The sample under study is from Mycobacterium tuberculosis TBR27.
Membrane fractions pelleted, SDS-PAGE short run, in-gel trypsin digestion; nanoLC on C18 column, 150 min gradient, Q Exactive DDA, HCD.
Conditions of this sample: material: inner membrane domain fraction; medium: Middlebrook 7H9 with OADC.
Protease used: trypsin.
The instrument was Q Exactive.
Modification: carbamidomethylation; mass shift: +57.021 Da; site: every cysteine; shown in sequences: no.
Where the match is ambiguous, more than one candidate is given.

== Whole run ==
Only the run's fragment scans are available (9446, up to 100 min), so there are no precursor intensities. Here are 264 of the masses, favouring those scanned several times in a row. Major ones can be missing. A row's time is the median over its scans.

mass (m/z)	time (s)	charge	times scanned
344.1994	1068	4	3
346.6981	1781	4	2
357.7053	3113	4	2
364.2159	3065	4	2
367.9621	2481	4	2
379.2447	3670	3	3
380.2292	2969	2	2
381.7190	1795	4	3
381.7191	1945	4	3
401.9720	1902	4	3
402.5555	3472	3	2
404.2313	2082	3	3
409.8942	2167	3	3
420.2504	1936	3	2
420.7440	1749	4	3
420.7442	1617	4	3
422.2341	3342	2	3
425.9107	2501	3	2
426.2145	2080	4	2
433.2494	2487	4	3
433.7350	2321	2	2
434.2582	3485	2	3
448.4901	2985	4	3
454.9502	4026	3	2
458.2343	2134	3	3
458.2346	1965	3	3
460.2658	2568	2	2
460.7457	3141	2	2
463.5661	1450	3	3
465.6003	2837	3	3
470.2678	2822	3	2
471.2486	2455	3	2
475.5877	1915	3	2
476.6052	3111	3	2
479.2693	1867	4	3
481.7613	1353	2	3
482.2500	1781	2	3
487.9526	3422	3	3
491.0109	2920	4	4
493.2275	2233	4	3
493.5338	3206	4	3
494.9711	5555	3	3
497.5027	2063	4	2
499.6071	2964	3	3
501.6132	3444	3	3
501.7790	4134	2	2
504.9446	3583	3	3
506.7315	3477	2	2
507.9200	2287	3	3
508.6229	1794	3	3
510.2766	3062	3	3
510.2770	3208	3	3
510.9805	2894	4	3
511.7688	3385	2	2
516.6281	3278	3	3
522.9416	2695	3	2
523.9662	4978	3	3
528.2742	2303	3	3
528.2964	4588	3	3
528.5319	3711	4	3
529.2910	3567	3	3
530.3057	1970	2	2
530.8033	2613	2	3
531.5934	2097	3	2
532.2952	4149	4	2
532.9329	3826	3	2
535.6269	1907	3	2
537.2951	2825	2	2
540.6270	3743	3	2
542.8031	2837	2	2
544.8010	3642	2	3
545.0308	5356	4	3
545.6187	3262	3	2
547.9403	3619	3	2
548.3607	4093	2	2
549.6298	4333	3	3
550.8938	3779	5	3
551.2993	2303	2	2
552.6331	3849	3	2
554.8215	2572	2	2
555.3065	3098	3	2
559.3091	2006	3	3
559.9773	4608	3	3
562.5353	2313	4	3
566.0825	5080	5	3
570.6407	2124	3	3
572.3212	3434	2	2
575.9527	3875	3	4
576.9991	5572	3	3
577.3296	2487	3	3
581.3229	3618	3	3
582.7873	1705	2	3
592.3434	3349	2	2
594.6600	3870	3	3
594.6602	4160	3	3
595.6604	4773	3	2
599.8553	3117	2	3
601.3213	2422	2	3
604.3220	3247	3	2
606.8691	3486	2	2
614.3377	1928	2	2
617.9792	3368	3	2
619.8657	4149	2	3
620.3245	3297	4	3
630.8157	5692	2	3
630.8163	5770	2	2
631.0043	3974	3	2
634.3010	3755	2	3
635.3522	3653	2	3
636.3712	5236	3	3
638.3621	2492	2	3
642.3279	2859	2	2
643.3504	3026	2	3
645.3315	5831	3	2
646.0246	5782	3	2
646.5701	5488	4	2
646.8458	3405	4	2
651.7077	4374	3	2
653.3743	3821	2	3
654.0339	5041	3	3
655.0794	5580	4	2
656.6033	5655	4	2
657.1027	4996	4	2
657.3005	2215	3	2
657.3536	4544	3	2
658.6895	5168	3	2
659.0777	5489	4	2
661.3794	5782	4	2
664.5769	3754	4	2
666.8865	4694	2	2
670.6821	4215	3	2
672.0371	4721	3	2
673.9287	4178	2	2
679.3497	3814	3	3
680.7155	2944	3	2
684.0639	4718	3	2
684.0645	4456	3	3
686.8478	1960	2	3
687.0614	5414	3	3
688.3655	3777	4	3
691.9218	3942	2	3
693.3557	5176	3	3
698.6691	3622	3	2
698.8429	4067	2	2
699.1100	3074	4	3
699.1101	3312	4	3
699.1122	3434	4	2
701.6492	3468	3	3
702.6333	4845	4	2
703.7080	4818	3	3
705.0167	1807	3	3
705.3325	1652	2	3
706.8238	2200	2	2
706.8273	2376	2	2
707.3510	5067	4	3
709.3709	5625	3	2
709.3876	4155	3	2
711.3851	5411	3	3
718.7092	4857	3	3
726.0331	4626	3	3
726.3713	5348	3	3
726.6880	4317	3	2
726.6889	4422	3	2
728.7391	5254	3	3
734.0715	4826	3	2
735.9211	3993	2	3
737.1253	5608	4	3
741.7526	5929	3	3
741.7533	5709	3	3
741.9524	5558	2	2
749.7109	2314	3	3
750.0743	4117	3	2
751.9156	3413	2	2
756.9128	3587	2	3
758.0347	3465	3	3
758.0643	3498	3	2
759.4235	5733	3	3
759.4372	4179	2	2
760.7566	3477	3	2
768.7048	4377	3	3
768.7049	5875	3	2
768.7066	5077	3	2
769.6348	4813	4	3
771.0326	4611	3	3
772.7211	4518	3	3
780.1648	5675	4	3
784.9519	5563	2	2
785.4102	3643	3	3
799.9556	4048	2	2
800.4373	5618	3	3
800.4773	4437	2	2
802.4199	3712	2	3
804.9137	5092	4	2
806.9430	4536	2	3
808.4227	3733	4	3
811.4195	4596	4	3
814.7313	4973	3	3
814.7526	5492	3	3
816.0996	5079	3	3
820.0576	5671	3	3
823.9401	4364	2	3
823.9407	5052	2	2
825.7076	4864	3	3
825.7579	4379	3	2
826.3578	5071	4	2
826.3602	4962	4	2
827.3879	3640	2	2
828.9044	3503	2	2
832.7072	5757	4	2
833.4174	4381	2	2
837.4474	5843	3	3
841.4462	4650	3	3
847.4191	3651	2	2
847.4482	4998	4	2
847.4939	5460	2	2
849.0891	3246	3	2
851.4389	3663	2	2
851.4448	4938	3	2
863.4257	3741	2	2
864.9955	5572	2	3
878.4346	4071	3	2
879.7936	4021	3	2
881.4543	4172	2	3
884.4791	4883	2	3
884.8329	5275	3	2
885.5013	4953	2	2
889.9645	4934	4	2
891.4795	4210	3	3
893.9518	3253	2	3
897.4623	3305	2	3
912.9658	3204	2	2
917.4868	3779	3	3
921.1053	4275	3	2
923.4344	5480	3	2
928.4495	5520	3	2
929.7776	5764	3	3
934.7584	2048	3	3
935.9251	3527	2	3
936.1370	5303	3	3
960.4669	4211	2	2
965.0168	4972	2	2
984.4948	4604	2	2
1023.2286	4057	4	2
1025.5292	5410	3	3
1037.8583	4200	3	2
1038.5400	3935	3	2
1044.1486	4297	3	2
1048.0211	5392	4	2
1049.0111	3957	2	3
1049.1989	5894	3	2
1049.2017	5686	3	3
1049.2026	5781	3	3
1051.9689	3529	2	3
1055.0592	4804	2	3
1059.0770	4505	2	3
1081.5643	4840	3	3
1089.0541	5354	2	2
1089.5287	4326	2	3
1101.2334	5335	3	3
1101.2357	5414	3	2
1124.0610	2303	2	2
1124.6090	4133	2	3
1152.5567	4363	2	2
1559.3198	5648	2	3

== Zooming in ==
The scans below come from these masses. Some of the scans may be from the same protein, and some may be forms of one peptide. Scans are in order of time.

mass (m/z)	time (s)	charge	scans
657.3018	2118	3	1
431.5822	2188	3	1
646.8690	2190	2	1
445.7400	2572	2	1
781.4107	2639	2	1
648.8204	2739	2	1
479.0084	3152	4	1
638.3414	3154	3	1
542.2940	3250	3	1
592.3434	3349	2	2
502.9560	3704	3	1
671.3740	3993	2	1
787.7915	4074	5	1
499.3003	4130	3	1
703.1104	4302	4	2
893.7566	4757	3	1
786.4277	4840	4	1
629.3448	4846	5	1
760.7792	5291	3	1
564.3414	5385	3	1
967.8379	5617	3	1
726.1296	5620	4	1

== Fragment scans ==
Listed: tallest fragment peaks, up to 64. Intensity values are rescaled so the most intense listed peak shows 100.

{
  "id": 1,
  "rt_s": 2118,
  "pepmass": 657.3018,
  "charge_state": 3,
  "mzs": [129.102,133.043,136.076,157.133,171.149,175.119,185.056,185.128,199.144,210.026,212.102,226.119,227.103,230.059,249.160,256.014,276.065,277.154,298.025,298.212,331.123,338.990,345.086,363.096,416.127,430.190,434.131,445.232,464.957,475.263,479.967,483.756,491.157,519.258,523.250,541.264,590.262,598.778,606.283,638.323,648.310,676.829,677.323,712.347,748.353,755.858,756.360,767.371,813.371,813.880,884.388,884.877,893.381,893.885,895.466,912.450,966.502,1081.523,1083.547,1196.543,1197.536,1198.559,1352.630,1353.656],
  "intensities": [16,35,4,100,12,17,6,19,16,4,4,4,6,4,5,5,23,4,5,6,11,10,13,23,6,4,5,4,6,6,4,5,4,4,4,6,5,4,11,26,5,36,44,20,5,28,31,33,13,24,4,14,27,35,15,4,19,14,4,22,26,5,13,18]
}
Interpreted peaks:
- C(cam) immonium, 133.043
- Y immonium, 136.076
- a2, 157.133
- y1, 175.119
- b2, 185.128
- int. CD, 276.065
- int. DSAG, 331.123
- int. CDS-H2O, 345.086
- int. CDS, 363.096
- int. DDAK, 430.190
- int. CDSA, 434.131
- y4, 475.263
- y8(2+), 483.756
- y9(2+), 541.264
- y10-NH3(2+), 590.262
- y10(2+), 598.778
- y5, 638.323
- y11(2+), 648.310
- y12(2+), 676.829
- y12(2+) iso1, 677.323
- y13(2+), 712.347
- y14(2+), 755.858
- y14(2+) iso1, 756.360
- y6, 767.371
- y15(2+), 813.371
- y15(2+) iso1, 813.880
- y16-H2O(2+), 884.388
- y16-NH3(2+), 884.877
- y16(2+), 893.381
- y16(2+) iso1, 893.885
- y7, 895.466
- y8, 966.502
- y9, 1081.523
- y10, 1196.543
- y10 iso1, 1197.536
- y10 iso2, 1198.559
- y12, 1352.630
Top hit: AICDSAGVDDAKEYNSVR [99%]

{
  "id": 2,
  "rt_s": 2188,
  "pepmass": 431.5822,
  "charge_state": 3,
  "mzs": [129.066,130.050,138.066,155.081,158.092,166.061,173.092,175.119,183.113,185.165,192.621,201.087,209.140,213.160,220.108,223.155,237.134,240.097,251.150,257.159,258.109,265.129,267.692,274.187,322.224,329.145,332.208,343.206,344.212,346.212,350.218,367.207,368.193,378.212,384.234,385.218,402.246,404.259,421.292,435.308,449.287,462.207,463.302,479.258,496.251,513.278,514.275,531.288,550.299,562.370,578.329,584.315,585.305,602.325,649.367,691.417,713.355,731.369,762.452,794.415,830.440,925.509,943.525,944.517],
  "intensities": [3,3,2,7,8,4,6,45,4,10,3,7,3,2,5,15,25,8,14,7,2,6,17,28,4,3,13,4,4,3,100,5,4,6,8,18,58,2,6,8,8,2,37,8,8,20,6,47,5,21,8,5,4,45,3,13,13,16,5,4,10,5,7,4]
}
Interpreted peaks:
- y1-NH3, 158.092
- int. EA-CO, 173.092
- y1, 175.119
- a2, 185.165
- int. EA, 201.087
- int. VH-CO, 209.140
- b2, 213.160
- int. HI-CO, 223.155
- int. VH, 237.134
- int. EQ-H2O, 240.097
- int. HI, 251.150
- y2-NH3, 257.159
- int. EQ, 258.109
- y2, 274.187
- a3, 322.224
- int. AEQ, 329.145
- b3-H2O, 332.208
- b6(2+), 346.212
- b3, 350.218
- y3-H2O, 384.234
- y3-NH3, 385.218
- y3, 402.246
- a4, 435.308
- int. VHIV, 449.287
- b4, 463.302
- int. HIVE, 479.258
- y4-H2O, 513.278
- y4-H2O iso1, 514.275
- y4, 531.288
- b5, 562.370
- y5-H2O, 584.315
- y5, 602.325
- b6, 691.417
- y6-H2O, 713.355
- y6, 731.369
- b7, 762.452
- y7, 830.440
- y8-H2O, 925.509
- y8, 943.525
- y8 iso1, 944.517
Top hit: IVHIVEAEQVR [99%]

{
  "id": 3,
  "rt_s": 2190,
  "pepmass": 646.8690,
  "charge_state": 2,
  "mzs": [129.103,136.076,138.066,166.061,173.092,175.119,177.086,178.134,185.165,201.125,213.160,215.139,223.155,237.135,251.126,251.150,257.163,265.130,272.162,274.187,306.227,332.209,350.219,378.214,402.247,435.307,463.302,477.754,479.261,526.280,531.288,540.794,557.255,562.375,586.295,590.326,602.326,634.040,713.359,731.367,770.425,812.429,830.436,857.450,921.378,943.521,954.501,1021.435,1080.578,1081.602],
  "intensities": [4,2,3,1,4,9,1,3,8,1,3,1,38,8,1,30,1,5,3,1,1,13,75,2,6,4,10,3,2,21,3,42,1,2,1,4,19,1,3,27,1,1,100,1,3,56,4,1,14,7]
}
The same neutral mass as scan 2, in a different charge state and at about the same time. Shared peaks include scan 2's y1, y2, y3, y4, y5, y6, y7 and y8.
Interpreted peaks:
- y1, 175.119
- a2, 185.165
- b2, 213.160
- int. HI-CO, 223.155
- int. VH, 237.135
- int. HI, 251.150
- y2-NH3, 257.163
- y2, 274.187
- b3-H2O, 332.209
- b3, 350.219
- y3, 402.247
- a4, 435.307
- b4, 463.302
- int. HIVE, 479.261
- y4, 531.288
- y9(2+), 540.794
- b5, 562.375
- y10(2+), 590.326
- y5, 602.326
- y6-H2O, 713.359
- y6, 731.367
- y7-H2O, 812.429
- y7, 830.436
- y8, 943.521
- y9, 1080.578
Top hit: IVHIVEAEQVR [99%]

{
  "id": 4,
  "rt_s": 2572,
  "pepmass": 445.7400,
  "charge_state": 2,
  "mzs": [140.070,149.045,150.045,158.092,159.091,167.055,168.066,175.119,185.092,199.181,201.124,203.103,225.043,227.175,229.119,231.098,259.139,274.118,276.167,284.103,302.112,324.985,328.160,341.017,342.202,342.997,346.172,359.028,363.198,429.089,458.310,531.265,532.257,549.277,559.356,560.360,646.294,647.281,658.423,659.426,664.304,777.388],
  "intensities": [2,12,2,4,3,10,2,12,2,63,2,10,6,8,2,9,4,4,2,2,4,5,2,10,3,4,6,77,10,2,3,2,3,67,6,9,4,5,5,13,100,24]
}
Interpreted peaks:
- y1-NH3, 158.092
- W immonium, 159.091
- y1, 175.119
- a2, 199.181
- int. ID-CO, 201.124
- b2, 227.175
- int. ID, 229.119
- y2-NH3, 259.139
- int. WS, 274.118
- y2, 276.167
- int. DW, 302.112
- b3, 342.202
- y3-NH3, 346.172
- y3, 363.198
- y4-H2O, 531.265
- y4, 549.277
- y5-H2O, 646.294
- y5-NH3, 647.281
- y5, 664.304
- y6, 777.388
Top hit: IIDWSTR [99%]

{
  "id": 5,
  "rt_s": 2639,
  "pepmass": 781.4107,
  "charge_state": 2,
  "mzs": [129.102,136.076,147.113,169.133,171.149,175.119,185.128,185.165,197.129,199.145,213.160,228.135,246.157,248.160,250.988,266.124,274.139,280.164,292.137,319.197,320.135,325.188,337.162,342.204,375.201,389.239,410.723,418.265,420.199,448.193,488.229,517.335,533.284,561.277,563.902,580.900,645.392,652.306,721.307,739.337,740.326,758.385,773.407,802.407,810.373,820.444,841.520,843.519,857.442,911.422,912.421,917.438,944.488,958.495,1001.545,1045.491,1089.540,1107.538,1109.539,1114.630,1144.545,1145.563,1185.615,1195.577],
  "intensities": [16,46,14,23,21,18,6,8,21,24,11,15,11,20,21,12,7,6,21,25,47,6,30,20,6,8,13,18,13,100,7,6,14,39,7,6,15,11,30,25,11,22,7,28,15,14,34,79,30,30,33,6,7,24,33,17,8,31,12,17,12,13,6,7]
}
Interpreted peaks:
- y1-H2O, 129.102
- y1, 147.113
- int. VGA, 228.135
- y2, 248.160
- a3, 292.137
- y3, 319.197
- b3, 320.135
- int. PVGA, 325.188
- int. AHQ, 337.162
- y4, 418.265
- a4, 420.199
- b4, 448.193
- y5, 517.335
- a5, 533.284
- b5, 561.277
- y7, 645.392
- b6, 721.307
- y9, 841.520
- b8, 917.438
- y10, 1001.545
- b10, 1045.491
- y11, 1114.630
- b11, 1144.545
- b11 iso1, 1145.563
Top hit: (pyro)-QAHQICPVGAVVATK [99%]
Likely interfering peptide: VVHTTGYVYQSPVTASYNEAR (3+, m/z 781.39): y1 175.119, b2 199.145, y2 246.157, y3 375.201, y5 652.306, y6 739.337, b7 758.385, y7 810.373, b8 857.442, y8 911.422, y10 1107.538

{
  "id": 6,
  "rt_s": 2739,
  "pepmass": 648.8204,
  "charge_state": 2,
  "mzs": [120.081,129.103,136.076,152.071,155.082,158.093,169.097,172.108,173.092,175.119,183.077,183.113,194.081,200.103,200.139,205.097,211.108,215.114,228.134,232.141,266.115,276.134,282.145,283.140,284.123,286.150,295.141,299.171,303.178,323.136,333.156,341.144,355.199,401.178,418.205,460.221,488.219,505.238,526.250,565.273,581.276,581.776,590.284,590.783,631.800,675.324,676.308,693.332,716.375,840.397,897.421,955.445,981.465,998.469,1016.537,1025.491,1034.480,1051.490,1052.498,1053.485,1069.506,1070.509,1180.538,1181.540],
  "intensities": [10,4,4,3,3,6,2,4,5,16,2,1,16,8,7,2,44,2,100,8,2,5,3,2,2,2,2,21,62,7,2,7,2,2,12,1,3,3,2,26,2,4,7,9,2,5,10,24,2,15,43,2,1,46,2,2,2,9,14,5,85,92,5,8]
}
Interpreted peaks:
- F immonium, 120.081
- int. AT-H2O, 155.082
- y1-NH3, 158.093
- int. QA-CO, 172.108
- int. AT, 173.092
- y1, 175.119
- int. QA, 200.103
- a2, 200.139
- int. GF, 205.097
- b2-NH3, 211.108
- y2-NH3, 215.114
- b2, 228.134
- y2, 232.141
- int. FQ, 276.134
- b3-NH3, 282.145
- y3-NH3, 286.150
- b3, 299.171
- y3, 303.178
- int. GFQ, 333.156
- y4-NH3, 401.178
- y4, 418.205
- y10-H2O(2+), 526.250
- y5, 565.273
- y11-H2O(2+), 590.284
- y11-H2O(2+) iso1, 590.783
- y6-H2O, 675.324
- y6-NH3, 676.308
- y6, 693.332
- y7, 840.397
- y8, 897.421
- y9, 998.469
- y10-H2O, 1051.490
- y10, 1069.506
- y10 iso1, 1070.509
- y11-NH3, 1180.538
Top hit: VQATGFQFDAGR [99%]

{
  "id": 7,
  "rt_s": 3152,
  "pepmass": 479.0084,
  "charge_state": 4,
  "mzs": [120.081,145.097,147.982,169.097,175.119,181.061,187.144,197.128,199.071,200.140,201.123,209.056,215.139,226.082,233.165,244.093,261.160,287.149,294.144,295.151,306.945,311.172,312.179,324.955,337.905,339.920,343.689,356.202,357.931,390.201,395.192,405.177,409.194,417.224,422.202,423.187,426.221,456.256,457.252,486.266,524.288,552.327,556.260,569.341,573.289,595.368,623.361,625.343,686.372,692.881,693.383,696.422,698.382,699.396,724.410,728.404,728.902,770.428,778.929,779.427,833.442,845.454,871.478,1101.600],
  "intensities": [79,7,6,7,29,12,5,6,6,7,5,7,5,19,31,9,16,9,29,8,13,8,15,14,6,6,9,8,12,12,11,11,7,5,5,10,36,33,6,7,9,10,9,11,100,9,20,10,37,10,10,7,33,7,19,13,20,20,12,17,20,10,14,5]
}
Interpreted peaks:
- F immonium, 120.081
- int. PA, 169.097
- y1, 175.119
- int. LT-CO, 187.144
- int. LT-H2O, 197.128
- int. LT, 215.139
- b2-H2O, 226.082
- int. FI-CO, 233.165
- b2, 244.093
- int. FI, 261.160
- y4(2+), 287.149
- y2-NH3, 295.151
- y2, 312.179
- y5(2+), 343.689
- int. AQR, 356.202
- y3-NH3, 409.194
- y6(2+), 417.224
- y3, 426.221
- int. TAQR, 457.252
- y4-NH3, 556.260
- y4, 573.289
- y5, 686.372
- y11(2+), 692.881
- y11(2+) iso1, 693.383
- y12(2+), 728.404
- y12(2+) iso1, 728.902
- y13(2+), 778.929
- y13(2+) iso1, 779.427
- y6, 833.442
Top hit: ENLTAQRPAVFIFNHR [99%]

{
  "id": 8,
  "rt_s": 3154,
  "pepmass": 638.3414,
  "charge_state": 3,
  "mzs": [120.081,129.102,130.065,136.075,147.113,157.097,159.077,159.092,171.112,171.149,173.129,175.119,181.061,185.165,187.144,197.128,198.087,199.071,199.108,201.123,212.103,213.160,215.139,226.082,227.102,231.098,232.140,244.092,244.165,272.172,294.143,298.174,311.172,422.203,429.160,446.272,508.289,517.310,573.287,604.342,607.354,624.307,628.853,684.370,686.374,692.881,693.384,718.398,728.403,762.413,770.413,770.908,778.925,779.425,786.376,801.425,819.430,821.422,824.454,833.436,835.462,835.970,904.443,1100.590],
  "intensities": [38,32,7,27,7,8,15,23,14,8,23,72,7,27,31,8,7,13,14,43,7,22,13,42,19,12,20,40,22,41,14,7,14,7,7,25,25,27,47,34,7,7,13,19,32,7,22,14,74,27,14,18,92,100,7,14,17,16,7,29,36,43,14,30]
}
Same neutral mass as scan 7, at another charge and at about the same time. The peaks in common include that scan's b2, y1, y4, y5, y6, y11(2+), y12(2+) and y13(2+).
Interpreted peaks:
- F immonium, 120.081
- y1, 175.119
- b2-H2O, 226.082
- b2, 244.092
- y4, 573.287
- y10(2+), 628.853
- y11-NH3(2+), 684.370
- y5, 686.374
- y11(2+), 692.881
- y12(2+), 728.403
- y13-NH3(2+), 770.413
- y13-NH3(2+) iso1, 770.908
- y13(2+), 778.925
- y13(2+) iso1, 779.425
- b14(2+), 801.425
- y6, 833.436
- y14(2+), 835.462
- y14(2+) iso1, 835.970
- y9, 1100.590
Top hit: ENLTAQRPAVFIFNHR [99%]

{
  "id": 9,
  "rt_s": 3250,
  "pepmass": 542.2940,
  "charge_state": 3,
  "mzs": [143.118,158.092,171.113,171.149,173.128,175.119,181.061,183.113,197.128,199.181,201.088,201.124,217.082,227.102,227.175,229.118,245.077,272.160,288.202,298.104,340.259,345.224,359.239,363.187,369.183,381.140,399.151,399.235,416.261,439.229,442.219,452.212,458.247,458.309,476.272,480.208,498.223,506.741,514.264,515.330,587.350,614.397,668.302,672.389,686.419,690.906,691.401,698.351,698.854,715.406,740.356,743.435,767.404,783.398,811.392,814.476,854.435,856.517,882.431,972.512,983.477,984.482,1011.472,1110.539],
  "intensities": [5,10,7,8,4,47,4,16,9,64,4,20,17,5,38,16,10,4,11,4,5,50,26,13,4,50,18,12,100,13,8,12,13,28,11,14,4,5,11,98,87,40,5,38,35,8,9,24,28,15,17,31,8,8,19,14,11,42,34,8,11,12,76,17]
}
Interpreted peaks:
- int. VA-CO, 143.118
- y1-NH3, 158.092
- int. VA, 171.113
- y1, 175.119
- int. EA, 201.088
- int. EV-CO, 201.124
- a2, 217.082
- int. PE, 227.102
- int. EV, 229.118
- b2, 245.077
- y2, 288.202
- y3, 345.224
- y4-NH3, 399.235
- y4, 416.261
- int. PEAAE, 498.223
- b4, 514.264
- y5, 515.330
- y6, 614.397
- y13(2+), 690.906
- y13(2+) iso1, 691.401
- b6, 740.356
- y7, 743.435
- a7, 783.398
- b7, 811.392
- y8, 814.476
- a8, 854.435
- b8, 882.431
- a9, 983.477
- a9 iso1, 984.482
- b9, 1011.472
- b10, 1110.539
Top hit: DELRPEAAEVVAGLR [99%]

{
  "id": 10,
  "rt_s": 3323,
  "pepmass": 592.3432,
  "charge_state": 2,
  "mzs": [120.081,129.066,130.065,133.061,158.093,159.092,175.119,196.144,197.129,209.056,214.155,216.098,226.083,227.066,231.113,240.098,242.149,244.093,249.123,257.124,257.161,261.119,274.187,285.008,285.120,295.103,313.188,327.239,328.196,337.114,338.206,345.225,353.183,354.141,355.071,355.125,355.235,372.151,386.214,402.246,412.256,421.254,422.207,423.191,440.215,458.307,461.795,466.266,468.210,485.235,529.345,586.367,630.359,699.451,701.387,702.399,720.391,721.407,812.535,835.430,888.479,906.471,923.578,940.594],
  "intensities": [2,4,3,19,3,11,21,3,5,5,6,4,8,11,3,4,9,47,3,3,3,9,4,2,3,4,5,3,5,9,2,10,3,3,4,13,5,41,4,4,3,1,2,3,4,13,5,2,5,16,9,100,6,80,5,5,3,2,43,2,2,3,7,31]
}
Interpreted peaks:
- int. GA, 129.066
- y1-NH3, 158.093
- y1, 175.119
- int. QL-CO, 214.155
- a2, 216.098
- b2-H2O, 226.083
- b2-NH3, 227.066
- int. QL, 242.149
- b2, 244.093
- int. QQ, 257.124
- y2-NH3, 257.161
- y2, 274.187
- int. GAIA, 313.188
- y3-NH3, 328.196
- y3, 345.225
- b3-H2O, 354.141
- b3-NH3, 355.125
- int. QLL, 355.235
- b3, 372.151
- int. QLLG, 412.256
- y4, 458.307
- b4-NH3, 468.210
- b4, 485.235
- y5, 529.345
- y6, 586.367
- y7, 699.451
- y8, 812.535
- y9, 940.594
Top hit: DQQLLGAIAVR [99%]

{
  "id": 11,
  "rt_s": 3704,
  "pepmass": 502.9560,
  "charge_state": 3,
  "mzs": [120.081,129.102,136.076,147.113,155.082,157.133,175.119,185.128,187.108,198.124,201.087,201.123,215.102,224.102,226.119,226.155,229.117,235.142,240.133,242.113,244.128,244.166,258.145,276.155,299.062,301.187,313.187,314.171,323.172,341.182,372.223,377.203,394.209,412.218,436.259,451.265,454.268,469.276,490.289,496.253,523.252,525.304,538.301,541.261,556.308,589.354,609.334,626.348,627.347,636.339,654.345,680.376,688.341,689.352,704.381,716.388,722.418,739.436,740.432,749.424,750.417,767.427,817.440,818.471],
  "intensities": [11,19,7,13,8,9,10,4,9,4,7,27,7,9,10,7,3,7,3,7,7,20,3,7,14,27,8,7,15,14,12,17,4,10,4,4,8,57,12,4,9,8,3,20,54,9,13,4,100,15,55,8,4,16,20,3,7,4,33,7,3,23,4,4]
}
Interpreted peaks:
- y1-H2O, 129.102
- y1, 147.113
- int. PG, 155.082
- int. LA-CO, 157.133
- int. LA, 185.128
- int. SV, 187.108
- int. AE, 201.087
- int. PGS-H2O, 224.102
- int. PAG, 226.119
- y2-H2O, 226.155
- y5(2+), 235.142
- int. SVA-H2O, 240.133
- int. PGS, 242.113
- int. GSV, 244.128
- y2, 244.166
- int. SVA, 258.145
- y3, 301.187
- int. AEI, 314.171
- int. PAGP, 323.172
- int. PGSV, 341.182
- y4, 372.223
- int. PGSVA, 412.218
- b5-H2O, 436.259
- b5, 454.268
- y5, 469.276
- b6, 525.304
- y6-H2O, 538.301
- int. PGSVAE, 541.261
- y6, 556.308
- y7-H2O, 609.334
- a7, 626.348
- y7, 627.347
- b7-H2O, 636.339
- b7, 654.345
- y8-H2O, 722.418
- a8, 739.436
- y8, 740.432
- b8-H2O, 749.424
- b8-H2O iso1, 750.417
- b8, 767.427
Top hit: LPGSVAEILASPAGPK [99%]

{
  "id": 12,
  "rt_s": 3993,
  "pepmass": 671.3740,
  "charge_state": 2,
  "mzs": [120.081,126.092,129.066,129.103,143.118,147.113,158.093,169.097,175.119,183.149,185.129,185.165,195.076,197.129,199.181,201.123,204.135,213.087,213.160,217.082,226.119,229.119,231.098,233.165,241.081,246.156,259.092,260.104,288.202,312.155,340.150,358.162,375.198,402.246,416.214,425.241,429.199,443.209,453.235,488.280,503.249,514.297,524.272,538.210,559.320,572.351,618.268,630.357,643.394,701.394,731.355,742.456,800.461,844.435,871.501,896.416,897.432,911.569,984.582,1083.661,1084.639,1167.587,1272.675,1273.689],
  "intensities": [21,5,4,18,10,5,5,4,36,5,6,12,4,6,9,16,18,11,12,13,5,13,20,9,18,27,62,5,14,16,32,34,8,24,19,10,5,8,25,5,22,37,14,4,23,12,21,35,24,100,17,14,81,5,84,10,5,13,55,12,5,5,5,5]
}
Interpreted peaks:
- y1-NH3, 158.093
- y1, 175.119
- int. LA, 185.129
- int. VL-CO, 185.165
- int. EV-CO, 201.123
- int. VL, 213.160
- int. EV, 229.119
- a2, 231.098
- b2-H2O, 241.081
- y2, 246.156
- b2, 259.092
- b3-H2O, 340.150
- b3, 358.162
- y3, 375.198
- b4-H2O, 453.235
- y4, 488.280
- b5-H2O, 524.272
- y5, 559.320
- y6, 630.357
- y7, 701.394
- y8, 800.461
- y9, 871.501
- y10, 984.582
- y11, 1083.661
Top hit: EEVLAVAAALEAR [99%]

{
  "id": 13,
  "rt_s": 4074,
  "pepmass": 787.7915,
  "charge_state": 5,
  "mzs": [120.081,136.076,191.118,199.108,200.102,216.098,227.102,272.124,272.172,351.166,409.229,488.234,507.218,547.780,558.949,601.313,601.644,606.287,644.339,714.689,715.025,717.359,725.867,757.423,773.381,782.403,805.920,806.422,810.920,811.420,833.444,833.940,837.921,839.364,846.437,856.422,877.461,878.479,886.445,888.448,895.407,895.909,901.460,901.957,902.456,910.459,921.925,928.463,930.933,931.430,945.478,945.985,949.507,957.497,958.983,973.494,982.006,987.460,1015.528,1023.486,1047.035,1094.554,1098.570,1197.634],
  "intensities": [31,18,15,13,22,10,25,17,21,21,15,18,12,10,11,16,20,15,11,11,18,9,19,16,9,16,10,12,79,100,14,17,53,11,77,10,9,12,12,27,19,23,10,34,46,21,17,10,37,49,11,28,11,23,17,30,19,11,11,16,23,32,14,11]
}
Interpreted peaks:
- Y immonium, 136.076
- int. PE-CO, 199.108
- int. AQ, 200.102
- b3, 216.098
- int. PE, 227.102
- y4, 488.234
- b5, 507.218
- y9(2+), 547.780
- b6, 606.287
- y5, 644.339
- y12-NH3(2+), 717.359
- y12(2+), 725.867
- y6, 757.423
- y13(2+), 782.403
- y14(2+), 810.920
- y14(2+) iso1, 811.420
- y15-NH3(2+), 837.921
- y15(2+), 846.437
- y7, 886.445
- b18(2+), 895.407
- b18(2+) iso1, 895.909
- y16-H2O(2+), 901.460
- y16-NH3(2+), 901.957
- y16-NH3(2+) iso1, 902.456
- y16(2+), 910.459
- b19-H2O(2+), 921.925
- b19(2+), 930.933
- b19(2+) iso1, 931.430
- y17(2+), 945.985
- y8, 957.497
- b20(2+), 987.460
- y9, 1094.554
Top hit: TGGYQVTMLTGDNHATAAALAAQAGIEQVHAELRPEDK [90%]

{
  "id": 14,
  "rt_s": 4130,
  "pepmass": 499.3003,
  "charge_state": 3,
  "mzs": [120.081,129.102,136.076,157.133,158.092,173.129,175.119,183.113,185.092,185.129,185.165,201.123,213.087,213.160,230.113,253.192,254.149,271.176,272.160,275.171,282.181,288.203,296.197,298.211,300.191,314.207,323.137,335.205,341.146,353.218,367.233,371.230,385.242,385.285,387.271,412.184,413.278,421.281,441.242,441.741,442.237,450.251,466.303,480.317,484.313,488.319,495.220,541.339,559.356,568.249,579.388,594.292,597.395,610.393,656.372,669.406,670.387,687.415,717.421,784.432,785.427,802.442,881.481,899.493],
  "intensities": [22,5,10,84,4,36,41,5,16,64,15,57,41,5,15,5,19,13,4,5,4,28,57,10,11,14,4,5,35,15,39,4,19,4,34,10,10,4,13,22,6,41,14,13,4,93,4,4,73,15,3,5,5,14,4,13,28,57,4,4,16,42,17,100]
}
Interpreted peaks:
- a2, 157.133
- y1-NH3, 158.092
- int. LS-CO, 173.129
- y1, 175.119
- int. LS-H2O, 183.113
- int. PD-CO, 185.092
- b2, 185.129
- int. LV-CO, 185.165
- int. LS, 201.123
- int. PD, 213.087
- int. LV, 213.160
- int. ATV-H2O, 254.149
- y2-NH3, 271.176
- int. ATV, 272.160
- int. SLV-H2O, 282.181
- y2, 288.203
- int. LLS-H2O, 296.197
- b3, 298.211
- int. SLV, 300.191
- int. LLS, 314.207
- y6-H2O(2+), 335.205
- int. PDQ, 341.146
- b4-H2O, 367.233
- b4, 385.242
- y3, 387.271
- int. PDQA, 412.184
- int. LSLV, 413.278
- y8-H2O(2+), 441.242
- y8-NH3(2+), 441.741
- y8-NH3(2+) iso1, 442.237
- y8(2+), 450.251
- b5-H2O, 480.317
- y4, 488.319
- y5, 559.356
- b6-H2O, 579.388
- b6, 597.395
- y6-H2O, 669.406
- y6-NH3, 670.387
- y6, 687.415
- y7-H2O, 784.432
- y7, 802.442
- y8-H2O, 881.481
- y8, 899.493
Top hit: ALLSLVPDQATVLR [99%]

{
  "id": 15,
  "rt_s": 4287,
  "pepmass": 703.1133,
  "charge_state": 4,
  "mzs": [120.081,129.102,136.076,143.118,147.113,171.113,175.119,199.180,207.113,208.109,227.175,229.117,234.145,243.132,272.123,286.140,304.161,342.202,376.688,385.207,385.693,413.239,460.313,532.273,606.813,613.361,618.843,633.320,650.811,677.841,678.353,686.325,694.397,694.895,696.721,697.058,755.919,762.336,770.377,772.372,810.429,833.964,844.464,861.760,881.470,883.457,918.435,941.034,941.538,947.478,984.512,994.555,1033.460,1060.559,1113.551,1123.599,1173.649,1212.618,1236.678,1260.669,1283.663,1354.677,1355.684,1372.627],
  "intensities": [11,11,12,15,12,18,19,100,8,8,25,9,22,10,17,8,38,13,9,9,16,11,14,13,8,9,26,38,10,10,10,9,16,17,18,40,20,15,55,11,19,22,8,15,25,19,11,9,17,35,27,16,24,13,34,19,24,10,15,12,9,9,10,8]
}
Interpreted peaks:
- F immonium, 120.081
- int. VA-CO, 143.118
- int. VA, 171.113
- y1, 175.119
- a2, 199.180
- b2, 227.175
- int. LD, 229.117
- int. DGV, 272.123
- int. LDG, 286.140
- y2, 304.161
- b3, 342.202
- y6-H2O(2+), 376.688
- int. LDGV, 385.207
- y6(2+), 385.693
- y4, 532.273
- y10(2+), 606.813
- y5, 633.320
- y6, 770.377
- y23(3+), 861.760
- y7, 883.457
- y8, 984.512
- y9, 1113.551
- y10, 1212.618
- y11, 1283.663
Top hit: LLDGVFIDRDDPVAAVETLHTVEER [99%]

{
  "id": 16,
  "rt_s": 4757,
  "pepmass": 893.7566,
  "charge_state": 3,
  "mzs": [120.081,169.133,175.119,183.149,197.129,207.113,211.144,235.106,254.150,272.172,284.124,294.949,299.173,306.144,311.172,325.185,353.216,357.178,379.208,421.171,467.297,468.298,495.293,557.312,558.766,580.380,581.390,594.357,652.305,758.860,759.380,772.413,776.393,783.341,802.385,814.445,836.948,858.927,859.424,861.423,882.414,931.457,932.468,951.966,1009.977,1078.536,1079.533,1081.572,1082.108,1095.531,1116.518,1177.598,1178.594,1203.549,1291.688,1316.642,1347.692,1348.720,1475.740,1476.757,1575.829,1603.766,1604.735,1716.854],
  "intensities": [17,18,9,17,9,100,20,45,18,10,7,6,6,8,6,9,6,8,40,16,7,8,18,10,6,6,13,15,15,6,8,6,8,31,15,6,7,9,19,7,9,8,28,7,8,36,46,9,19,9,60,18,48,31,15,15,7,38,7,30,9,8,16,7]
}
Interpreted peaks:
- F immonium, 120.081
- y1, 175.119
- a2, 207.113
- b2, 235.106
- b3, 306.144
- int. DAGL, 357.178
- y3, 379.208
- b4, 421.171
- y10(2+), 558.766
- y6, 652.305
- y14(2+), 758.860
- y7, 783.341
- y15(2+), 802.385
- y16(2+), 858.927
- y8, 882.414
- y18(2+), 951.966
- y10, 1116.518
- y23-H2O(2+), 1178.594
- y11, 1203.549
- y12, 1316.642
- b15, 1476.757
- y15, 1603.766
- y16, 1716.854
Top hit: SFADAGLDSVLSAELSPHVMGTDFGR [90%]
Likely interfering peptide: LPVGAGLVFATSDVWPR (2+, m/z 892.98): b2 211.144, y2 272.172, b6 495.293, y4 557.312, y6 759.380, y8 931.457, y9 1078.536, y10 1177.598, y12 1347.692

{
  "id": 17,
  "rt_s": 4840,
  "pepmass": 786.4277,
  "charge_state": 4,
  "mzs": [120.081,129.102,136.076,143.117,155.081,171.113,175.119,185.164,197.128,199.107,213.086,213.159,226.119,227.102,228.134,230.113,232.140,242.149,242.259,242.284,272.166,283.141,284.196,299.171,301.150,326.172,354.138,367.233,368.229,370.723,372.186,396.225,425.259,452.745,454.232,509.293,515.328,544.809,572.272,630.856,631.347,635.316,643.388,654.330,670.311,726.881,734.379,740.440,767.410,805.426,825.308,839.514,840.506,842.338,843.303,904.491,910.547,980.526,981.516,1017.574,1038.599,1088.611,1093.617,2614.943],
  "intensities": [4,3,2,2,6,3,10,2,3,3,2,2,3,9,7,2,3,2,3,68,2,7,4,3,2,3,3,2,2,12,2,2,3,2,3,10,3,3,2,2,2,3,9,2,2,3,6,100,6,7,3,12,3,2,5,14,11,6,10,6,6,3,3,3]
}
Interpreted peaks:
- int. AV-CO, 143.117
- int. PG, 155.081
- int. AV, 171.113
- y1, 175.119
- int. VL-CO, 185.164
- int. VP, 197.128
- int. VL, 213.159
- int. PGA, 226.119
- int. VQ, 228.134
- int. TQ, 230.113
- y2, 232.140
- int. AVA, 242.149
- int. PGAG, 283.141
- int. LAV, 284.196
- int. VQA, 299.171
- int. ATQ, 301.150
- b3, 354.138
- y8(2+), 370.723
- int. AATQ, 372.186
- int. QAVP, 396.225
- b9(2+), 452.745
- b10(2+), 509.293
- y5, 515.328
- b11(2+), 544.809
- b13(2+), 630.856
- b13(2+) iso1, 631.347
- b6, 635.316
- y7, 643.388
- b7, 734.379
- y8, 740.440
- b8, 805.426
- y9, 839.514
- y9 iso1, 840.506
- b9, 904.491
- y10, 910.547
- b10, 1017.574
- y11, 1038.599
- b11, 1088.611
Top hit: SEHPLAVAVLAATQATTAASDVQAVPGAGLIGR [99%]

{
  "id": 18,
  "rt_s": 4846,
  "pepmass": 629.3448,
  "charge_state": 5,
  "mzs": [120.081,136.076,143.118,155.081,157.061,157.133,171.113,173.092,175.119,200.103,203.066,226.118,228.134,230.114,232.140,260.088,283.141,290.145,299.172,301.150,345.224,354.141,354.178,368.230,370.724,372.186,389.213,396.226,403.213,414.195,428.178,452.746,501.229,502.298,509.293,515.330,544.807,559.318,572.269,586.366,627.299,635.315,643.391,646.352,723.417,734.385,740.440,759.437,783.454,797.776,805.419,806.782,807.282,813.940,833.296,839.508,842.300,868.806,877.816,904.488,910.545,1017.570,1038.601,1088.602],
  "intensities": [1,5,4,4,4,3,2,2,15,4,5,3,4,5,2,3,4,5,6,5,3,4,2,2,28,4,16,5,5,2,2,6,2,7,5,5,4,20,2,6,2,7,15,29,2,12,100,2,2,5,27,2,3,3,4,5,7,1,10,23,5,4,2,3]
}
Same neutral mass as scan 17, at another charge and at about the same time. Shared peaks include that scan's y2, y5, y7, y8, y8(2+), y9, y10 and y11.
Interpreted peaks:
- int. AV-CO, 143.118
- int. PG, 155.081
- int. AV, 171.113
- int. AT, 173.092
- y1, 175.119
- int. QA, 200.103
- int. SD, 203.066
- int. PGA, 226.118
- int. VQ, 228.134
- int. TQ, 230.114
- y2, 232.140
- int. PGAG, 283.141
- int. VQA, 299.172
- int. ATQ, 301.150
- y3, 345.224
- b3, 354.141
- y8(2+), 370.724
- int. AATQ, 372.186
- int. QAVP, 396.226
- b8(2+), 403.213
- int. DVQA, 414.195
- b9(2+), 452.746
- b10(2+), 509.293
- y5, 515.330
- b11(2+), 544.807
- y6, 586.366
- b6, 635.315
- y7, 643.391
- y8-NH3, 723.417
- b7, 734.385
- y8, 740.440
- b8, 805.419
- y9, 839.508
- b9, 904.488
- y10, 910.545
- b10, 1017.570
- y11, 1038.601
- b11, 1088.602
Top hit: SEHPLAVAVLAATQATTAASDVQAVPGAGLIGR [99%]

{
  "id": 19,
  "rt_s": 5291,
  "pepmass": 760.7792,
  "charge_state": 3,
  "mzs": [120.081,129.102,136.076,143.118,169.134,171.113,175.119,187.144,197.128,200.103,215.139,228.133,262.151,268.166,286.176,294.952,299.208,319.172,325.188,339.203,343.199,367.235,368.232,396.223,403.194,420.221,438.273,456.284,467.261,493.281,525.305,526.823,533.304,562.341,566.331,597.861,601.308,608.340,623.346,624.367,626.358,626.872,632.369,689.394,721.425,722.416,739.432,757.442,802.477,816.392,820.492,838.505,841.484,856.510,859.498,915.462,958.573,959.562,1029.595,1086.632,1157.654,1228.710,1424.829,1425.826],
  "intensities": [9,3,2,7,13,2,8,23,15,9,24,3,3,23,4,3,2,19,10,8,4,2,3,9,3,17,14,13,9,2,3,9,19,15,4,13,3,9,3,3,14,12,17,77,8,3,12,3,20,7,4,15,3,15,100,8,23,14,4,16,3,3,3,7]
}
Interpreted peaks:
- int. GL-CO, 143.118
- int. GL, 171.113
- y1, 175.119
- a2, 187.144
- b2-H2O, 197.128
- int. AAG, 200.103
- b2, 215.139
- int. GAV, 228.133
- y2, 262.151
- b3-H2O, 268.166
- b3, 286.176
- y3, 319.172
- b4-H2O, 325.188
- int. PVAA, 339.203
- b4, 343.199
- int. VPVA, 367.235
- int. PVAAG, 396.223
- y4-NH3, 403.194
- y4, 420.221
- b5-H2O, 438.273
- b5, 456.284
- int. PVAAGA, 467.261
- b6-H2O, 525.305
- y5, 533.304
- b7-H2O, 626.358
- y6, 632.369
- y7, 689.394
- b8-H2O, 739.432
- b8, 757.442
- y8, 802.477
- b9-H2O, 838.505
- y9-H2O, 841.484
- b9, 856.510
- y9, 859.498
- y10, 958.573
- y10 iso1, 959.562
- y11, 1029.595
- y12, 1086.632
- y13, 1157.654
- y14, 1228.710
- y16, 1424.829
Top hit: TLAGLSTIVPVAAGAVGIGVLTGSR [99%]

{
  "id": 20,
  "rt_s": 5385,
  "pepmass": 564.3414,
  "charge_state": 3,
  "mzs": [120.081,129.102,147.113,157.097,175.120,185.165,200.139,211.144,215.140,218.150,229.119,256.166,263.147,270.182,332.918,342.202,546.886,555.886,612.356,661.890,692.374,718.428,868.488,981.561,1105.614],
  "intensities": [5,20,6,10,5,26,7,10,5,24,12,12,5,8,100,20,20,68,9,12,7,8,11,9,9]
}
Interpreted peaks:
- a2, 129.102
- y1, 147.113
- b2, 157.097
- y2-H2O, 200.139
- y2, 218.150
- b3, 256.166
- int. GVI, 270.182
- int. IVE, 342.202
- y11(2+), 612.356
- y12(2+), 661.890
- y13(2+), 718.428
- y8, 868.488
- y9, 981.561
Top hit: VGVIVELIDHTIAIAK [99%]

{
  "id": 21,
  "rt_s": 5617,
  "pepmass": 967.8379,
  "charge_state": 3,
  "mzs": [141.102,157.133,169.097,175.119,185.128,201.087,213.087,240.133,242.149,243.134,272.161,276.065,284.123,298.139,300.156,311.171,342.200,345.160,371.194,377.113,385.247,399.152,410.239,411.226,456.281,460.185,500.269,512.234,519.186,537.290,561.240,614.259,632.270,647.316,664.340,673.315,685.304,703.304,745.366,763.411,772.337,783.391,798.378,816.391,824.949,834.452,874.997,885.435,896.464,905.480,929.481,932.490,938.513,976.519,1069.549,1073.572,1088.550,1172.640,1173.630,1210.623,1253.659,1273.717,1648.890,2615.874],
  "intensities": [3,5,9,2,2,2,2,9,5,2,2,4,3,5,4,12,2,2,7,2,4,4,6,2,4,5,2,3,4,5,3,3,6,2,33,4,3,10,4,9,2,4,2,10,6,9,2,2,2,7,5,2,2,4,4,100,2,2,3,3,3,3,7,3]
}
Interpreted peaks:
- int. PA-CO, 141.102
- a2, 157.133
- int. PA, 169.097
- y1, 175.119
- b2, 185.128
- int. AE, 201.087
- int. PAA, 240.133
- int. AAV, 242.149
- int. LSA, 272.161
- int. CD, 276.065
- int. IDA, 300.156
- int. PAAA, 311.171
- int. IID, 342.200
- b3, 345.160
- int. CDT, 377.113
- int. AILS, 385.247
- int. PAAAV, 410.239
- b4, 460.185
- y11(2+), 537.290
- b6-H2O, 614.259
- b6, 632.270
- y6-NH3, 647.316
- y6, 664.340
- b7, 703.304
- y7, 763.411
- b8-H2O, 798.378
- b8, 816.391
- y8, 834.452
- y9, 905.480
- b9, 929.481
- y10, 976.519
- y11, 1073.572
- y12, 1172.640
Top hit: AICDTAAILSAIIDAETVPAAAVPAYASR [99%]

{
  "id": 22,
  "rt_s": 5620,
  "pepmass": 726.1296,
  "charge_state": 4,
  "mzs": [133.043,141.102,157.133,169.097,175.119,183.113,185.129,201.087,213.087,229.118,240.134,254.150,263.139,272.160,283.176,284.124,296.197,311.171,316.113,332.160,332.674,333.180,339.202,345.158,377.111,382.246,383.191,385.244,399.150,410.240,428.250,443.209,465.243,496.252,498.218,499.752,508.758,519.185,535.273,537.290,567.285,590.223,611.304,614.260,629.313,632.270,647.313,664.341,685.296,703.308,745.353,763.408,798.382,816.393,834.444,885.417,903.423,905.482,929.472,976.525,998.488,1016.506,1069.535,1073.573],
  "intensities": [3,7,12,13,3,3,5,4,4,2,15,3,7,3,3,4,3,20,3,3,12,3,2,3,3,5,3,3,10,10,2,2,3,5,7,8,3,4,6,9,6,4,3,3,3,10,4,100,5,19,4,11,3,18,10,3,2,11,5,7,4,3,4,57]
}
The same neutral mass as scan 21, at another charge and at about the same time. Recurring here: scan 21's y1, y6, y7, y8, y9, y10, y11 and y11(2+).
Interpreted peaks:
- C(cam) immonium, 133.043
- int. PA-CO, 141.102
- a2, 157.133
- int. PA, 169.097
- y1, 175.119
- b2, 185.129
- int. AE, 201.087
- int. ID, 229.118
- int. PAA, 240.134
- int. LSA-H2O, 254.150
- int. LSA, 272.160
- int. PAAA, 311.171
- int. DAE, 316.113
- int. PAY, 332.160
- y6(2+), 332.674
- y6(2+) iso1, 333.180
- int. VPAA, 339.202
- b3, 345.158
- int. CDT, 377.111
- int. AILS, 385.244
- int. PAAAV, 410.240
- y4, 496.252
- y11(2+), 537.290
- y5, 567.285
- b6-H2O, 614.260
- b6, 632.270
- y6-NH3, 647.313
- y6, 664.341
- b7-H2O, 685.296
- b7, 703.308
- y7, 763.408
- b8-H2O, 798.382
- b8, 816.393
- y8, 834.444
- y9, 905.482
- b9, 929.472
- y10, 976.525
- b10-H2O, 998.488
- b10, 1016.506
- b11-H2O, 1069.535
- y11, 1073.573
Top hit: AICDTAAILSAIIDAETVPAAAVPAYASR [99%]

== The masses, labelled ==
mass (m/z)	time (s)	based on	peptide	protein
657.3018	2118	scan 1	AICDSAGVDDAKEYNSVR	eccC5
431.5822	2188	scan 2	IVHIVEAEQVR	ctpG
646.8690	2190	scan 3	IVHIVEAEQVR	ctpG
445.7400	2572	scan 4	IIDWSTR	ctpG
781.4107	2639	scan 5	(pyro)-QAHQICPVGAVVATK	iniA
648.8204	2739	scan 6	VQATGFQFDAGR	ctpG
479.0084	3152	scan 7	ENLTAQRPAVFIFNHR	Phospholipid biosynthesis protein PlsC (A0AB33ST25)
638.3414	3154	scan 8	ENLTAQRPAVFIFNHR	Phospholipid biosynthesis protein PlsC (A0AB33ST25)
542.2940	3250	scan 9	DELRPEAAEVVAGLR	ctpG
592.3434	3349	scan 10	DQQLLGAIAVR	ctpG
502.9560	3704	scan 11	LPGSVAEILASPAGPK	Phospholipid biosynthesis protein PlsC (A0AB33ST25)
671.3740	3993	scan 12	EEVLAVAAALEAR	ctpG
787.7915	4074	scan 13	TGGYQVTMLTGDNHATAAALAAQAGIEQVHAELRPEDK	ctpG
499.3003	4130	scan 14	ALLSLVPDQATVLR	ctpG
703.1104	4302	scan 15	LLDGVFIDRDDPVAAVETLHTVEER	Phospholipid biosynthesis protein PlsC (A0AB33ST25)
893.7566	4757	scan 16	SFADAGLDSVLSAELSPHVMGTDFGR	iniA
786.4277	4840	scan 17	SEHPLAVAVLAATQATTAASDVQAVPGAGLIGR	ctpG
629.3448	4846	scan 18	SEHPLAVAVLAATQATTAASDVQAVPGAGLIGR	ctpG
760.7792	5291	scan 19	TLAGLSTIVPVAAGAVGIGVLTGSR	Phospholipid biosynthesis protein PlsC (A0AB33ST25)
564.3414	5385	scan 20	VGVIVELIDHTIAIAK	iniA
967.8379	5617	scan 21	AICDTAAILSAIIDAETVPAAAVPAYASR	ctpG
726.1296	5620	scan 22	AICDTAAILSAIIDAETVPAAAVPAYASR	ctpG

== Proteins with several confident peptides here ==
- Scans 2, 3, 4, 6, 9, 10, 12, 13, 14, 17, 18, 21 and 22: 10 peptides of Probable cation-transporting ATPase G (ctpG, P9WPS7). These scans cover residues 23-34, 67-95, 108-114, 258-271, 357-367, 486-531 and 570-633 of its 771 residues.
- Scans 5, 16 and 20: 3 peptides of Isoniazid-induced protein IniA (iniA, P9WJ99). These scans cover residues 33-48, 220-234 and 440-465 of its 640 residues.
- Scans 7, 8, 11, 15 and 19: 4 peptides of Phospholipid biosynthesis protein PlsC (plsC_2, A0AB33ST25). These scans cover residues 22-37, 266-290, 319-334 and 370-394 of its 580 residues.